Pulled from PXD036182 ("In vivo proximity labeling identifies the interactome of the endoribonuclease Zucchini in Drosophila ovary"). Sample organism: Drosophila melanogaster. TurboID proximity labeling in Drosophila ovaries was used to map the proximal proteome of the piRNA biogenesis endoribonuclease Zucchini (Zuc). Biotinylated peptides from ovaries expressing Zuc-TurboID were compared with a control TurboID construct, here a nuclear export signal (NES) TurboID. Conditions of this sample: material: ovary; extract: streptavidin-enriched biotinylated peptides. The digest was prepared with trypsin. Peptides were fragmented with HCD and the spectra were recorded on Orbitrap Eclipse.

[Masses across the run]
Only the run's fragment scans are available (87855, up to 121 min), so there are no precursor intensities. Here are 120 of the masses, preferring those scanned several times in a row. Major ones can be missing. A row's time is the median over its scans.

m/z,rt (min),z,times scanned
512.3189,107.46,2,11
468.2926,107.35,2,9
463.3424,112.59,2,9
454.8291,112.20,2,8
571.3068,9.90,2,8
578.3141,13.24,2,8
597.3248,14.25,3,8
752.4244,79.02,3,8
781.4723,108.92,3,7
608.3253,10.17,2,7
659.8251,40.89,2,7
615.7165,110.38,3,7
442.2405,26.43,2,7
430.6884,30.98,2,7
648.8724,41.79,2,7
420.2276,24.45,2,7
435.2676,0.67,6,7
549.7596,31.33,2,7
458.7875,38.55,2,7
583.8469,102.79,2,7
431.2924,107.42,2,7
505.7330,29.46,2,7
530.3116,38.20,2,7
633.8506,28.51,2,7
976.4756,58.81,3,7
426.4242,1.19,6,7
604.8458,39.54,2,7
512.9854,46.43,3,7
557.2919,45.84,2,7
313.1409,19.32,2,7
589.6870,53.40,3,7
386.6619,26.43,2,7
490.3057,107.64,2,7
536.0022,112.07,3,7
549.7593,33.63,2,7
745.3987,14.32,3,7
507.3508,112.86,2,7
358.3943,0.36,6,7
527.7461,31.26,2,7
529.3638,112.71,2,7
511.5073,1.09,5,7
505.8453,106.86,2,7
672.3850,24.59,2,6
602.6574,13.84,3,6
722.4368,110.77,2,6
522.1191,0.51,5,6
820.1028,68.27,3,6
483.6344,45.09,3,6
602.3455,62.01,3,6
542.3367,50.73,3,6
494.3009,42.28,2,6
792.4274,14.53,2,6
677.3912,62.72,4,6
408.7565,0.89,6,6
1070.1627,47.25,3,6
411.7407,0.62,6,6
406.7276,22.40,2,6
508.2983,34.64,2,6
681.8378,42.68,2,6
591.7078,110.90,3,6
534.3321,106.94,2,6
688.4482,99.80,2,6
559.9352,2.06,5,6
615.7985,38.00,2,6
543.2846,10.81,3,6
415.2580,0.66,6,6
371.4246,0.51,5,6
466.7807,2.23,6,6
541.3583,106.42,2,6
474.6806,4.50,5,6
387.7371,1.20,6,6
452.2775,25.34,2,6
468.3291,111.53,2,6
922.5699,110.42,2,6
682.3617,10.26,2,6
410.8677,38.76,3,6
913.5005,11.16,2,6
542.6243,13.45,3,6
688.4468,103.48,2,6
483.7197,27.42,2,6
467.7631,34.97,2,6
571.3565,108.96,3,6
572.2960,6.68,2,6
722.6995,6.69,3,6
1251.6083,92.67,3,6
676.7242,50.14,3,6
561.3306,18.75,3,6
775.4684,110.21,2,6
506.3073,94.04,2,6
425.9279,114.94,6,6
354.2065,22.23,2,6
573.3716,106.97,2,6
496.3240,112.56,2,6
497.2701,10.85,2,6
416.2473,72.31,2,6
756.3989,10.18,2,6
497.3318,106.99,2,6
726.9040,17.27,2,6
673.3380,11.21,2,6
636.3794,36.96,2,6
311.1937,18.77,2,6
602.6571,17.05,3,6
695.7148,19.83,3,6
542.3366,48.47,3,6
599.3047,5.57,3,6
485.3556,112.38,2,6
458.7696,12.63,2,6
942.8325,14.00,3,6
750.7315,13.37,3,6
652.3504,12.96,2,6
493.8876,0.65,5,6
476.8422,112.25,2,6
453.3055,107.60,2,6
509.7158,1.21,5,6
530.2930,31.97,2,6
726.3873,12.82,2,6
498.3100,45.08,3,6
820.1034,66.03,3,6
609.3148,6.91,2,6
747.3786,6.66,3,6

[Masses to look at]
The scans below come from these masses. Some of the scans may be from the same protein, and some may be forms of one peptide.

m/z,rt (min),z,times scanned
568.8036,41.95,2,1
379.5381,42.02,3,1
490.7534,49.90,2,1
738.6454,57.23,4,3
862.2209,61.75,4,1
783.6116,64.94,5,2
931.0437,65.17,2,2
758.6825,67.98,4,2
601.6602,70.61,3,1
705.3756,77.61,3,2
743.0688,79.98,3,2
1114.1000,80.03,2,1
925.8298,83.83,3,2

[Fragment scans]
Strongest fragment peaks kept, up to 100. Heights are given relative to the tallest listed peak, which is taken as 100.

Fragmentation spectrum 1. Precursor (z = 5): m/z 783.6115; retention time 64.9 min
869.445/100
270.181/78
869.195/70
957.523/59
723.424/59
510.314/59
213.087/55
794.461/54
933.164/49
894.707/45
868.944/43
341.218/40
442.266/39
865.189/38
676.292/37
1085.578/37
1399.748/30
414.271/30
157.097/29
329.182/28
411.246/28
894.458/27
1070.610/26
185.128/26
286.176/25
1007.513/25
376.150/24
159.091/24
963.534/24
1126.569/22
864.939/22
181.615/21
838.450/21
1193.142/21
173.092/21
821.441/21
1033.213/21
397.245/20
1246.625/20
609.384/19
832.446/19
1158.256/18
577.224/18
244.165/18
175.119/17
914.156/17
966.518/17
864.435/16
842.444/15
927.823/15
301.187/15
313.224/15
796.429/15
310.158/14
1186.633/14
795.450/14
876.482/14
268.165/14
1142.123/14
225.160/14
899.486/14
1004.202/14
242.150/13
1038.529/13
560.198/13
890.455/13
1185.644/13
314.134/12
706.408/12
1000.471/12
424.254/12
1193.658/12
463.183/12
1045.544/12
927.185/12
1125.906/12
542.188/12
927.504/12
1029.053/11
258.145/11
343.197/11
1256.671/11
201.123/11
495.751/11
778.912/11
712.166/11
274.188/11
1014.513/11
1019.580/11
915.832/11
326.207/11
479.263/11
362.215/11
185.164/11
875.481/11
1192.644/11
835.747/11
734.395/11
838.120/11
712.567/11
Proposed peptide: GVLATPDYSNVGDLQTLNMKLRNDLDLYANVVHVR
Assignment confidence: 99%
Marked peaks: 157.097 b2, 175.119 y1, 268.165 int. LAT-18, 270.181 b3, 274.188 y2, 286.176 int. LAT, 313.224 a4, 314.134 int. TPD, 329.182 int. TLN, 341.218 b4, 343.197 int. LQT, 362.215 y6(2+), 376.150 int. PDY, 411.246 y3, 414.271 a5, 424.254 b5-18, 442.266 b5, 463.183 int. PDYS, 479.263 y8(2+), 510.314 y4, 577.224 int. PDYSN, 609.384 y5, 676.292 int. PDYSNV, 723.424 y6, 794.461 y7, 838.120 y21(3+), 838.450 y21(3+) 13C, 842.444 y14(2+), 914.156 y23(3+), 933.164 y24(3+), 957.523 y8, 1000.471 b10-18, 1004.202 y26(3+), 1033.213 y27(3+), 1070.610 y9, 1085.578 y18(2+), 1125.906 y29(3+), 1142.123 y19(2+), 1158.256 y30(3+), 1185.644 y10, 1192.644 y20(2+), 1193.142 y20(2+) 13C, 1256.671 y21(2+)

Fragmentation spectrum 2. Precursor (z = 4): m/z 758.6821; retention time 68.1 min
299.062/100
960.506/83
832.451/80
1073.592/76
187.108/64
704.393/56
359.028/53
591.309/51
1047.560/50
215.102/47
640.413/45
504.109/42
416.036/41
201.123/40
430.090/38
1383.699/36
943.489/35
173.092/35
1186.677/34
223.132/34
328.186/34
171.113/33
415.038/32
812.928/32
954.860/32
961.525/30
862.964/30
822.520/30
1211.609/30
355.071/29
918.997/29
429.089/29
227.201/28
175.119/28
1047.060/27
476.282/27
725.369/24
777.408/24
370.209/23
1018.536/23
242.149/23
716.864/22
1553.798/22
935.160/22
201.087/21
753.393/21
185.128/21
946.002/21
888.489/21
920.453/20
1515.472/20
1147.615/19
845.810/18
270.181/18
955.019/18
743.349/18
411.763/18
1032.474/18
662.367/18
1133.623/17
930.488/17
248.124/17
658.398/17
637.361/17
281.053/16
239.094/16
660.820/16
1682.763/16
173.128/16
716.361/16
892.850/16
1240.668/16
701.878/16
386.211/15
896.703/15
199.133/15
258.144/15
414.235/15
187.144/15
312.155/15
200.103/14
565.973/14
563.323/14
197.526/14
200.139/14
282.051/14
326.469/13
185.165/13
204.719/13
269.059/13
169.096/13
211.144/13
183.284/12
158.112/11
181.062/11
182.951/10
Proposed peptide: LRSLGIVTVGGAALVAGITAYKNQDQLFR
Assignment confidence: 90%
Marked peaks: 175.119 y1, 411.763 b8-18(2+), 563.323 y4, 640.413 b6, 777.408 y13(2+), 812.928 y14(2+), 822.520 b8-18, 918.997 y16(2+), 920.453 y7, 946.002 y17-17(2+), 1018.536 y19(2+), 1047.060 y20(2+), 1047.560 y20(2+) 13C, 1211.609 y9, 1383.699 y11, 1553.798 y13
Probable second peptide in the scan: DVIAQAQSGTGKTATFSIAILQQIDTSIR (4+), giving 215.102 b2, 328.186 b3, 476.282 y4, 591.309 y5, 704.393 y6, 832.451 y7, 960.506 y8, 1073.592 y9, 1186.677 y10

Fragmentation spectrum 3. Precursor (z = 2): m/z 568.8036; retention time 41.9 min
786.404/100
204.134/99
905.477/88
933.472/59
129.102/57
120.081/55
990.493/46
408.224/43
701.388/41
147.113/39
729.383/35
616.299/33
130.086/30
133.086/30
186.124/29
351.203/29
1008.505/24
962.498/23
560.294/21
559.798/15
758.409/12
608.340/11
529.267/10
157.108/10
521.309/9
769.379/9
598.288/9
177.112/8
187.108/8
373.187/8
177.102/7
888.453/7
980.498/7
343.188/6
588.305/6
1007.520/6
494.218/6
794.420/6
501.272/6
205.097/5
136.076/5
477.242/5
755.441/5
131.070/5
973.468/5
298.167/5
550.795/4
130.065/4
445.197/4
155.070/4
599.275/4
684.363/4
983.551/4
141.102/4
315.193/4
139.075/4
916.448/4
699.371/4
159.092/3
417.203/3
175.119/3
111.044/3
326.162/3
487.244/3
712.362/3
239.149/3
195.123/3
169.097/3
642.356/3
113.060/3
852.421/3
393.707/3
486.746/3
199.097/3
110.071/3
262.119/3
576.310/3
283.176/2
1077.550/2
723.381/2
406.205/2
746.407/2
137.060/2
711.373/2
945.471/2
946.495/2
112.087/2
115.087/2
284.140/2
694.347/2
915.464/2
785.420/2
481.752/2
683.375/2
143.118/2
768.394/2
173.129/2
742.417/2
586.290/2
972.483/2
Proposed peptide: RWWSIGFGK
Assignment confidence: 99%
Marked peaks: 112.087 imm. R-17, 120.081 imm. F, 129.102 y1-18, 130.086 y1-17, 147.113 y1, 159.092 imm. W, 177.102 int. GF-28, 186.124 y2-18, 187.108 y2-17, 204.134 y2, 205.097 int. GF, 262.119 int. GFG, 315.193 a2, 326.162 b2-17, 343.188 b2, 351.203 y3, 393.707 b6(2+), 408.224 y4, 481.752 y8-18(2+), 486.746 b8-18(2+), 487.244 b8-18(2+) 13C, 501.272 a3, 521.309 y5, 529.267 b3, 559.798 precursor-18(2+), 560.294 precursor-17(2+), 588.305 a4, 598.288 b4-18, 599.275 b4-17, 608.340 y6, 616.299 b4, 701.388 a5, 711.373 b5-18, 712.362 b5-17, 729.383 b5, 758.409 a6, 768.394 b6-18, 769.379 b6-17, 786.404 b6, 794.420 y7, 905.477 a7, 915.464 b7-18, 916.448 b7-17, 933.472 b7, 962.498 a8, 972.483 b8-18, 973.468 b8-17, 980.498 y8, 990.493 b8
Probable second peptide in the scan: ALRTEAIVEFVASGSR (3+), giving 175.119 y1, 406.205 y4, 477.242 y5, 576.310 y6, 642.356 b6, 723.381 y7, 755.441 b7, 852.421 y8, 983.551 b9

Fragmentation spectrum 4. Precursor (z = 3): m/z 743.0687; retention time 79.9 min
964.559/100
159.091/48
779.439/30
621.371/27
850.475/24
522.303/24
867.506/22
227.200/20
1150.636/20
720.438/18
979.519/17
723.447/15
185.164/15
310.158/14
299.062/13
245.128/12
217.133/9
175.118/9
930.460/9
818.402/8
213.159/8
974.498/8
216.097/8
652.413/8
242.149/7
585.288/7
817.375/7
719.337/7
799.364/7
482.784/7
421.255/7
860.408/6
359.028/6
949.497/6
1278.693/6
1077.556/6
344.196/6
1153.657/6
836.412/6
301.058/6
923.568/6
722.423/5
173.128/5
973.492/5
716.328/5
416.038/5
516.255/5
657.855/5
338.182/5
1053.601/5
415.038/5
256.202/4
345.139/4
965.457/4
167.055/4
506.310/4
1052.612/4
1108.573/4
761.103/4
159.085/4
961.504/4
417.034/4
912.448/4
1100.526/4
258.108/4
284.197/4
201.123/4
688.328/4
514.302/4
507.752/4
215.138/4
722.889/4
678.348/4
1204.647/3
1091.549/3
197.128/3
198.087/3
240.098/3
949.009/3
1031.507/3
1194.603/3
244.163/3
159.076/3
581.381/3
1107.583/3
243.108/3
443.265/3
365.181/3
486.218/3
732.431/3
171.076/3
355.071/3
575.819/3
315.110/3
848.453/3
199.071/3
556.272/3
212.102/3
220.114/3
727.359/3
Proposed peptide: IVGGSYTSALQWPFVVAIYR
Assignment confidence: 99%
Marked peaks: 159.076 int. SA, 159.091 imm. W, 175.118 y1, 185.164 a2, 213.159 b2, 217.133 int. PF-28, 242.149 int. LQ, 245.128 int. PF, 284.197 int. VAI, 338.182 y2, 344.196 int. PFV, 443.265 int. PFVV, 482.784 y8(2+), 514.302 int. PFVVA, 522.303 y4, 575.819 y9(2+), 621.371 y5, 678.348 b7, 720.438 y6, 818.402 b9-18, 836.412 b9, 850.475 y7-17, 867.506 y7, 949.497 b10, 964.559 y8, 979.519 y17(2+), 1077.556 b11, 1150.636 y9, 1278.693 y10
Probable second peptide in the scan: KAC[+57.0215]NC[+57.0215]LLLKVNQIGTVTESIAAHLLAK (4+), giving 652.413 y6, 723.447 y7, 860.408 b7, 923.568 y9, 973.492 b8, 1052.612 y10, 1153.657 y11

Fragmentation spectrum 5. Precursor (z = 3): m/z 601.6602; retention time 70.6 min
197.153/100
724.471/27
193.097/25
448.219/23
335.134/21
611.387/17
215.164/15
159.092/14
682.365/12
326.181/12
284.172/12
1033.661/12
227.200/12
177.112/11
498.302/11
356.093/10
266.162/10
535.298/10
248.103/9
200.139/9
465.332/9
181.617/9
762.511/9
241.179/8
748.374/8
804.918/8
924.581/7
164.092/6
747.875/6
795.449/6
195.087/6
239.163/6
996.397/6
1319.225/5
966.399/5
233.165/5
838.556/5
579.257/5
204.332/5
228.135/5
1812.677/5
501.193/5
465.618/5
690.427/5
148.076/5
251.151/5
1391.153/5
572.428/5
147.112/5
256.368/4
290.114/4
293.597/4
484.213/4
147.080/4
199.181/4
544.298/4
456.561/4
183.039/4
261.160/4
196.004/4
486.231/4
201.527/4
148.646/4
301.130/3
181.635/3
Proposed peptide: [+57.0215]-YNIMWNSILLTLHK
Assignment confidence: 75%
Other candidates: something unlisted (prob. 25%)
Marked peaks: 147.112 y1, 159.092 imm. W, 193.097 a1, 266.162 y2-18, 284.172 y2, 335.134 b2, 448.219 b3, 498.302 y4, 579.257 b4, 611.387 y5, 724.471 y6, 924.581 y8

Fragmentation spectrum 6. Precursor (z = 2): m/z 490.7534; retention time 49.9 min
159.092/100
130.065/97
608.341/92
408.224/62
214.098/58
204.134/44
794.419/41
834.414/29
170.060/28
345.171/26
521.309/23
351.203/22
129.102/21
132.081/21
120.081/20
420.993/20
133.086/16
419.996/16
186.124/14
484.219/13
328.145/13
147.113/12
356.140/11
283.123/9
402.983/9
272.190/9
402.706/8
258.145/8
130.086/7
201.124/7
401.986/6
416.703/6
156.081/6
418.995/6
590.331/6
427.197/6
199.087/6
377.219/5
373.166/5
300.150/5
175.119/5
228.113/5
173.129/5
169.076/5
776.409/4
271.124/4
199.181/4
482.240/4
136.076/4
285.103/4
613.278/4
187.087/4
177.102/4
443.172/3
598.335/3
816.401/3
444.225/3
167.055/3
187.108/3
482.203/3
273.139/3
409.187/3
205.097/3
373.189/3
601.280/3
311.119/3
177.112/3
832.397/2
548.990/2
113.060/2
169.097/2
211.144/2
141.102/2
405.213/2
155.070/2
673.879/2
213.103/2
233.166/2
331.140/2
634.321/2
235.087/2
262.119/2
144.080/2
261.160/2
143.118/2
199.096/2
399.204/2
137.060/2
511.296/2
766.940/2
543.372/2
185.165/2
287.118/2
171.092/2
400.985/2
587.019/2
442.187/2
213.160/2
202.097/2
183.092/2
Against scan 3, this peptide measures about 156.10 Da lighter. Recurring here: that scan's y1, y2, y3, y4, y5, y6 and y7. Moved by the same mass: that scan's b3 to 373.166 (b2 here).
Proposed peptide: WWSIGFGK
Assignment confidence: 99%
Marked peaks: 120.081 imm. F, 129.102 y1-18, 130.086 y1-17, 147.113 y1, 159.092 imm. W, 173.129 int. SI-28, 177.102 int. GF-28, 186.124 y2-18, 187.108 y2-17, 201.124 int. SI, 204.134 y2, 205.097 int. GF, 258.145 int. SIG, 261.160 y5(2+), 262.119 int. GFG, 345.171 a2, 351.203 y3, 373.166 b2, 405.213 int. SIGF, 408.224 y4, 442.187 b3-18, 444.225 int. WSIG, 482.240 precursor-17(2+), 521.309 y5, 590.331 y6-18, 608.341 y6, 776.409 y7-18, 794.419 y7

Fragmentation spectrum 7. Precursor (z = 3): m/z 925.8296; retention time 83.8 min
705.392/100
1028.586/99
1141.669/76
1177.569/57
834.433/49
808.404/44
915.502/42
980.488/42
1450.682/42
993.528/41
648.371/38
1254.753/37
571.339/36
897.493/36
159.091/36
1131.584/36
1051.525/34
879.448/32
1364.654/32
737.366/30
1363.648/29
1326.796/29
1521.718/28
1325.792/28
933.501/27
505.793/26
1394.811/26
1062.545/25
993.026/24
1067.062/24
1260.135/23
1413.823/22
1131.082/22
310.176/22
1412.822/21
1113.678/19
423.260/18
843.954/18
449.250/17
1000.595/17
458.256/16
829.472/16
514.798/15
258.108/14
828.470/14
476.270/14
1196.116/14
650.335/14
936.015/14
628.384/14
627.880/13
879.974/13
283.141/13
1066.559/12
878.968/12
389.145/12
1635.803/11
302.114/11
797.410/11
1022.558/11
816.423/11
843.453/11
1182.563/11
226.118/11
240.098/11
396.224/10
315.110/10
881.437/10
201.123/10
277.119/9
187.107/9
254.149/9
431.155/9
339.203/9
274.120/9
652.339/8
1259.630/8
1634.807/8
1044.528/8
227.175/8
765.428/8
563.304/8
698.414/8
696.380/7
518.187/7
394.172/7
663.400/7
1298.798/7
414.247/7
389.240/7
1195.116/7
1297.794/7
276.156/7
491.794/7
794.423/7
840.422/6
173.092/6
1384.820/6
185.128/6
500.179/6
Proposed peptide: [-17.0265]-QQQDGLGVSPLDSAAALLVDAQKGRVR
Assignment confidence: 60%
Other candidates: something unlisted (prob. 40%)
Marked peaks: 240.098 b2, 505.793 y9-18(2+), 514.798 y9(2+), 571.339 y10(2+), 627.880 y11(2+), 628.384 y11(2+) 13C, 663.400 y12(2+), 1028.586 y9, 1141.669 y10, 1254.753 y11, 1325.792 y12, 1326.796 y12 13C, 1450.682 b15, 1521.718 b16, 1634.807 b17, 1635.803 b17 13C

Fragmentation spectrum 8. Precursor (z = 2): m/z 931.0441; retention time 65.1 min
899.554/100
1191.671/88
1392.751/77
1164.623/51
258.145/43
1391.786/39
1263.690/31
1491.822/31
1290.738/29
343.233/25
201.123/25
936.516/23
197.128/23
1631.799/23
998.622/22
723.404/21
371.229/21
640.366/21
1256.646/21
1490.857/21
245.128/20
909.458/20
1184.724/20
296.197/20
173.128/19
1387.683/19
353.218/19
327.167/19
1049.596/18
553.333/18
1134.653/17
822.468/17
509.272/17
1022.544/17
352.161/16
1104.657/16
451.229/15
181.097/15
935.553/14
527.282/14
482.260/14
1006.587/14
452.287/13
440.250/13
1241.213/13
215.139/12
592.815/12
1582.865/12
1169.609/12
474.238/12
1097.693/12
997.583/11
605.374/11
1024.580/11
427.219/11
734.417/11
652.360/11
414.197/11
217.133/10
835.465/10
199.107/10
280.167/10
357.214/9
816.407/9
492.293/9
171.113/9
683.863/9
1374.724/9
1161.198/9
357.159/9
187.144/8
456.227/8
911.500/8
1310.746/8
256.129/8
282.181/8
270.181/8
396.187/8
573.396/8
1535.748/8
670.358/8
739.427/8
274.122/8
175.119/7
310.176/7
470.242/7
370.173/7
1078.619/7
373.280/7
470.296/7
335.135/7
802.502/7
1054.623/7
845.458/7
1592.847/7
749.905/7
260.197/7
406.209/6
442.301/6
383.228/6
Proposed peptide: SLGIVTVGGAALVAGITAYK
Assignment confidence: 99%
Marked peaks: 173.128 a2, 201.123 b2, 258.145 b3, 270.181 int. GIV, 310.176 y2, 343.233 a4, 353.218 b4-18, 357.214 int. VTVG, 371.229 b4, 442.301 a5, 452.287 b5-18, 470.296 b5, 482.260 y4, 553.333 b6-18, 652.360 y6, 723.404 y7, 822.468 y8, 935.553 y9, 1006.587 y10, 1134.653 y12, 1191.671 y13, 1290.738 y14, 1391.786 y15, 1490.857 y16
Probable second peptide in the scan: GNPTVEVDLTTELGLFR (2+), giving 175.119 y1, 370.173 b4, 492.293 y4, 605.374 y5, 734.417 y6, 835.465 y7, 936.516 y8, 1049.596 y9, 1164.623 y10, 1263.690 y11, 1592.847 y14

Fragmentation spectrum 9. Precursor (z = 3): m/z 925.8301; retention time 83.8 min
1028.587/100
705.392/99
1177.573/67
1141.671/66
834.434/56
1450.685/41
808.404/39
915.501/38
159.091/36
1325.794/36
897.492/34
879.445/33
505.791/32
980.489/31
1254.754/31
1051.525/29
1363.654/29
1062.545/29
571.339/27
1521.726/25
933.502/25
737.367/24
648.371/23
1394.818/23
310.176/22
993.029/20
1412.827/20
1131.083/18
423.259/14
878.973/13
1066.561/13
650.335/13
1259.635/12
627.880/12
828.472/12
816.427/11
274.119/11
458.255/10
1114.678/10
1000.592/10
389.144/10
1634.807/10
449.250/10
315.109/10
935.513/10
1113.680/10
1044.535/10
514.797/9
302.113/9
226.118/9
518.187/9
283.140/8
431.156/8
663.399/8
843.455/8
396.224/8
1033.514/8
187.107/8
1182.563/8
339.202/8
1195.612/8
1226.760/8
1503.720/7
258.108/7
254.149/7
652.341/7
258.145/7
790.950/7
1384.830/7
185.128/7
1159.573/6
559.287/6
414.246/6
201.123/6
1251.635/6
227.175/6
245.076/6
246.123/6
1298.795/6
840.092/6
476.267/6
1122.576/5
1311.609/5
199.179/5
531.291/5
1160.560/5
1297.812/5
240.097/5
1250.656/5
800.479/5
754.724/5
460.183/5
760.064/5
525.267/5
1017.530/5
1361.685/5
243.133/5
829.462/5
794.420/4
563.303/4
Proposed peptide: [-17.0265]-QQQDGLGVSPLDSAAALLVDAQKGRVR
Assignment confidence: 60%
Other candidates: something unlisted (prob. 40%)
Marked peaks: 240.097 b2, 505.791 y9-18(2+), 514.797 y9(2+), 571.339 y10(2+), 627.880 y11(2+), 663.399 y12(2+), 1028.587 y9, 1141.671 y10, 1251.635 b25(2+), 1254.754 y11, 1325.794 y12

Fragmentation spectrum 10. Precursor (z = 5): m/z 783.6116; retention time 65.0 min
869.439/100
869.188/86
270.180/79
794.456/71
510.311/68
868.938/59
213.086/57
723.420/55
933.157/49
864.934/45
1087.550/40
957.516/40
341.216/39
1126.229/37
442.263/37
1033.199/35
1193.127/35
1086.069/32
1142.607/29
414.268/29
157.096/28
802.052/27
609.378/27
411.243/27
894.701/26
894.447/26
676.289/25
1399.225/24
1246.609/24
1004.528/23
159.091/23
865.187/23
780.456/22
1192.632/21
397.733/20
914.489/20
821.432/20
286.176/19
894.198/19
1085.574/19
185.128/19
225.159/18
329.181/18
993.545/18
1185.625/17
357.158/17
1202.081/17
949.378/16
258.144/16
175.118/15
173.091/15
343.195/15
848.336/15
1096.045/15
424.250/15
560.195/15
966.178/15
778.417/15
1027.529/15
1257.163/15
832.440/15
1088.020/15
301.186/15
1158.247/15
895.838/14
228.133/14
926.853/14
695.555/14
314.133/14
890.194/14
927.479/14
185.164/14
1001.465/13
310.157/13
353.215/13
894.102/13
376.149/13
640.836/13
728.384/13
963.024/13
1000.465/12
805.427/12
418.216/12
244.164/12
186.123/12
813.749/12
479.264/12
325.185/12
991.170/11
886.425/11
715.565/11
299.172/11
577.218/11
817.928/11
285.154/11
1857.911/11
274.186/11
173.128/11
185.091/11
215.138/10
Same precursor as scan 1 and at about the same time. The peaks in common include scan 1's y8, y8(2+), y10, y18(2+), y20(2+), y24(3+), y27(3+) and y30(3+).
Proposed peptide: GVLATPDYSNVGDLQTLNMKLRNDLDLYANVVHVR
Assignment confidence: 99%
Marked peaks: 157.096 b2, 175.118 y1, 270.180 b3, 274.186 y2, 285.154 int. ANV, 286.176 int. LAT, 314.133 int. TPD, 325.185 int. LQT-18, 329.181 int. TLN, 341.216 b4, 343.195 int. LQT, 376.149 int. PDY, 397.733 y7(2+), 411.243 y3, 414.268 a5, 424.250 b5-18, 442.263 b5, 479.264 y8(2+), 510.311 y4, 577.218 int. PDYSN, 609.378 y5, 676.289 int. PDYSNV, 723.420 y6, 794.456 y7, 886.425 b9-18, 933.157 y24(3+), 957.516 y8, 963.024 y16(2+), 966.178 y25(3+), 1000.465 b10-18, 1001.465 b10-18 13C, 1033.199 y27(3+), 1085.574 y18(2+), 1086.069 y18(2+) 13C, 1087.550 y28(3+), 1158.247 y30(3+), 1185.625 y10, 1192.632 y20(2+), 1193.127 y20(2+) 13C, 1399.225 y24(2+)

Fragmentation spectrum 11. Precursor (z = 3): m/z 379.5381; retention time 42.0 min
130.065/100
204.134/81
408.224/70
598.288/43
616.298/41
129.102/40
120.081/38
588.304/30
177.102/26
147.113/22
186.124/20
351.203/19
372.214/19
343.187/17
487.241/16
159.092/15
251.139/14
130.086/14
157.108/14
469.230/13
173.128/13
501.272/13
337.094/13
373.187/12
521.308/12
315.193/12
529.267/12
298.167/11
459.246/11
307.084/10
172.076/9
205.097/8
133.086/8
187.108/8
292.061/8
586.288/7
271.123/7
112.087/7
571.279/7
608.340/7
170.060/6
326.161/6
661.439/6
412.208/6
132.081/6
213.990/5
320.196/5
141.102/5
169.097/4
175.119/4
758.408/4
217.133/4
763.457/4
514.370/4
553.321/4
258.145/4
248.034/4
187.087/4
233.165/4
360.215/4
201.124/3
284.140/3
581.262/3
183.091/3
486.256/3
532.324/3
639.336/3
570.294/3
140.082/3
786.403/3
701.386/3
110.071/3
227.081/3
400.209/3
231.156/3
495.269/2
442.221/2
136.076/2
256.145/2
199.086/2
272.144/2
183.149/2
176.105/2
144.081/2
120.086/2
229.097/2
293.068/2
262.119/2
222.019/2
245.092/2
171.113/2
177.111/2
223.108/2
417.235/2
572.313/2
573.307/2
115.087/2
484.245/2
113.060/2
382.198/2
The same neutral mass as scan 3, in a different charge state and at about the same time. Recurring here: that scan's b4, b6, y1, y2, y3, y4, y5 and y6.
Proposed peptide: RWWSIGFGK
Assignment confidence: 99%
Marked peaks: 112.087 imm. R-17, 120.081 imm. F, 129.102 y1-18, 130.086 y1-17, 147.113 y1, 159.092 imm. W, 171.113 int. IG, 173.128 int. SI-28, 176.105 y3(2+), 177.102 int. GF-28, 186.124 y2-18, 187.108 y2-17, 201.124 int. SI, 204.134 y2, 205.097 int. GF, 258.145 int. SIG, 262.119 int. GFG, 315.193 a2, 326.161 b2-17, 343.187 b2, 351.203 y3, 408.224 y4, 487.241 b8-17(2+), 501.272 a3, 521.308 y5, 529.267 b3, 588.304 a4, 598.288 b4-18, 608.340 y6, 616.298 b4, 758.408 a6, 786.403 b6

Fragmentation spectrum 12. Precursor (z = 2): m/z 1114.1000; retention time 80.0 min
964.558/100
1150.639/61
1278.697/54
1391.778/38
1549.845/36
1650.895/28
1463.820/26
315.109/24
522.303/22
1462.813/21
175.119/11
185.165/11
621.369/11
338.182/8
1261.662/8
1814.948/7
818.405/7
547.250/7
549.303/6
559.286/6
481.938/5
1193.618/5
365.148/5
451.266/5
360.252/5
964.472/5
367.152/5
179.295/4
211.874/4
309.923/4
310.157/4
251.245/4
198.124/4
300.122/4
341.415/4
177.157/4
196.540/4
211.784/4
Same neutral mass as scan 4, in a different charge state and at about the same time. The peaks in common include that scan's y1, y2, y4, y5, y8, y9 and y10.
Proposed peptide: IVGGSYTSALQWPFVVAIYR
Assignment confidence: 99%
Marked peaks: 175.119 y1, 185.165 a2, 338.182 y2, 365.148 int. GGSY, 451.266 y3, 522.303 y4, 559.286 b6-18, 621.369 y5, 818.405 b9-18, 964.558 y8, 1150.639 y9, 1261.662 y10-17, 1278.697 y10, 1391.778 y11, 1462.813 y12, 1463.820 y12 13C, 1549.845 y13, 1650.895 y14

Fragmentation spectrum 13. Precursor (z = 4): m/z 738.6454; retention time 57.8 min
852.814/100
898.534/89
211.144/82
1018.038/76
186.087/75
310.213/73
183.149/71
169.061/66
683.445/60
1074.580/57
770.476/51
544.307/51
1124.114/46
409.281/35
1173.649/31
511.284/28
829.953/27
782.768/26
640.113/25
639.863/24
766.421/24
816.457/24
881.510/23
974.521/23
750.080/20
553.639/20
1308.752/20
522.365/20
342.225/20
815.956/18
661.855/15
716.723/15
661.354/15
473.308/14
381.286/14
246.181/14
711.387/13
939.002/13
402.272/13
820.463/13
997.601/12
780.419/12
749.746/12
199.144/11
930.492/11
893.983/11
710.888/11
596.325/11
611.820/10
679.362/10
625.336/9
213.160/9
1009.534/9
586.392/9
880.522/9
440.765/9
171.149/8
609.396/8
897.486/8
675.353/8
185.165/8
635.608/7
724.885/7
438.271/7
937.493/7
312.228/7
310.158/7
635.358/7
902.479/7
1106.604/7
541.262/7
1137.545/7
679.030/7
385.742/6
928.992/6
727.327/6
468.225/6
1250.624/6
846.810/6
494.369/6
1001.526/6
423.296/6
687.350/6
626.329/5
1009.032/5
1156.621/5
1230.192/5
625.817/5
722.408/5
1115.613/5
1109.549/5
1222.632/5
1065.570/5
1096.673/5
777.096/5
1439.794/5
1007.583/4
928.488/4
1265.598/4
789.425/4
Proposed peptide: unassigned

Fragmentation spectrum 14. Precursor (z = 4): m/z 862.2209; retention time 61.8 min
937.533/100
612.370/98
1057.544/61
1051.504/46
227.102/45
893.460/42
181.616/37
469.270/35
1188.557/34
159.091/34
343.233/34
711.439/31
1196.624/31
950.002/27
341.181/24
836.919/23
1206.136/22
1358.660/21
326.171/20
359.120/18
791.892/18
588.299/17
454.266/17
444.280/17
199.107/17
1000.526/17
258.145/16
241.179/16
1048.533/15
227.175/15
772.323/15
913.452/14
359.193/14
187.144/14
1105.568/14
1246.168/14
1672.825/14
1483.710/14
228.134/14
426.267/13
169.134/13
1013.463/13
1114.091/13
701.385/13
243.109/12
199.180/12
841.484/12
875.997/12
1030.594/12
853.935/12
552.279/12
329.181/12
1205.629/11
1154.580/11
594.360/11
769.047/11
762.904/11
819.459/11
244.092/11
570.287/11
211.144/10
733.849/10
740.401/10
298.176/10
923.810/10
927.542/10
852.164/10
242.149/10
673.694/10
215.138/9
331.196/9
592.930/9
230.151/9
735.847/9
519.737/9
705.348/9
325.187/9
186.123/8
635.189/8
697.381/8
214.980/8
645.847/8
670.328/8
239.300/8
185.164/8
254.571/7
Proposed peptide: DDQWNLQIKDGAVVLLLGSKESVPEVPATPVK
Assignment confidence: 90%
Marked peaks: 159.091 imm. W, 228.134 int. GAV, 244.092 int. DGA, 298.176 y6-17(2+), 326.171 int. VPE, 343.233 y3, 359.120 b3, 426.267 y4-18, 444.280 y4, 469.270 y9(2+), 594.360 y6-18, 612.370 y6, 711.439 y7, 733.849 b13-17(2+), 772.323 b6, 791.892 b14(2+), 819.459 y16(2+), 875.997 y17(2+), 937.533 y9, 1013.463 b8, 1196.624 b22-18(2+), 1205.629 b22(2+), 1206.136 b22(2+) 13C, 1246.168 b23-18(2+), 1483.710 b13
Probable second peptide in the scan: SGLTINTLINTVGIHPTTAEEFTR (3+), giving 258.145 b3, 359.193 b4, 552.279 y4, 1051.504 y9, 1188.557 y10, 1358.660 y12, 1672.825 y15

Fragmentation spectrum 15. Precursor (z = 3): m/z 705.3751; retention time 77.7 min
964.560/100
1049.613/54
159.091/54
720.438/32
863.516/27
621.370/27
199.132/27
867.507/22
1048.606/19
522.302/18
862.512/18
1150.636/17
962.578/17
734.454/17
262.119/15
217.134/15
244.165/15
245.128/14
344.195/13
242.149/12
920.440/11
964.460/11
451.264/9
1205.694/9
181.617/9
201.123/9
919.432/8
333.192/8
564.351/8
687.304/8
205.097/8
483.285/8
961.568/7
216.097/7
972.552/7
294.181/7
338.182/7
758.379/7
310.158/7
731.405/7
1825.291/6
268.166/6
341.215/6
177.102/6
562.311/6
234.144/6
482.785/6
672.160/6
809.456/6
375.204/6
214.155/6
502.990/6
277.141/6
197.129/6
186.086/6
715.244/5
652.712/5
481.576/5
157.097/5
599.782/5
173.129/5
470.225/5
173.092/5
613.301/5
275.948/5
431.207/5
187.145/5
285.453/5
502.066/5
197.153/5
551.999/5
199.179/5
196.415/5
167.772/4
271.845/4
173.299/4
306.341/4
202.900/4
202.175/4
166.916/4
Against scan 4, this peptide measures about 113.08 Da lighter. Recurring here: scan 4's y2, y4, y5, y6, y7, y8, y8(2+) and y9.
Proposed peptide: VGGSYTSALQWPFVVAIYR
Assignment confidence: 99%
Marked peaks: 157.097 b2, 159.091 imm. W, 338.182 y2, 344.195 int. PFV, 431.207 int. WPF, 451.264 y3, 482.785 y8(2+), 522.302 y4, 621.370 y5, 720.438 y6, 867.507 y7, 964.560 y8, 1150.636 y9

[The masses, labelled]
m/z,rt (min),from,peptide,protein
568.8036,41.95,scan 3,RWWSIGFGK,ndl
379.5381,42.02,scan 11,RWWSIGFGK,ndl
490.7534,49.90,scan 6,WWSIGFGK,ndl
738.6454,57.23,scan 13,unlabelled,-
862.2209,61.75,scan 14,DDQWNLQIKDGAVVLLLGSKESVPEVPATPVK,Usp14
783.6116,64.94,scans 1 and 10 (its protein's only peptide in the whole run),GVLATPDYSNVGDLQTLNMKLRNDLDLYANVVHVR,Idh3b (rests on one peptide)
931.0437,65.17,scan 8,SLGIVTVGGAALVAGITAYK,Dhod
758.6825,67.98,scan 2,LRSLGIVTVGGAALVAGITAYKNQDQLFR,Dhod
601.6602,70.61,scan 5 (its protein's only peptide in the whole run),[+57.0215]-YNIMWNSILLTLHK (uncertain),"mt:ATPase6, if the peptide is right (rests on one peptide)"
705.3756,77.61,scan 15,VGGSYTSALQWPFVVAIYR,ndl
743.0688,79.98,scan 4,IVGGSYTSALQWPFVVAIYR,ndl
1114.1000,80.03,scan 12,IVGGSYTSALQWPFVVAIYR,ndl
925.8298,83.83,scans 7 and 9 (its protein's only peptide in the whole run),[-17.0265]-QQQDGLGVSPLDSAAALLVDAQKGRVR (uncertain),"Uncharacterized protein (Q9VH63), if the peptide is right (rests on one peptide)"

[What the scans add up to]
- Scans 2 and 8: 2 peptides of Dihydroorotate dehydrogenase (quinone), mitochondrial (Dhod, P32748). These scans cover residues 19-47 of its 405 residues.
- Scans 3, 4, 6, 11, 12 and 15: 4 peptides of Serine protease ndl (ndl, P98159). These scans cover residues 19-27 and 1145-1164 of its 2616 residues.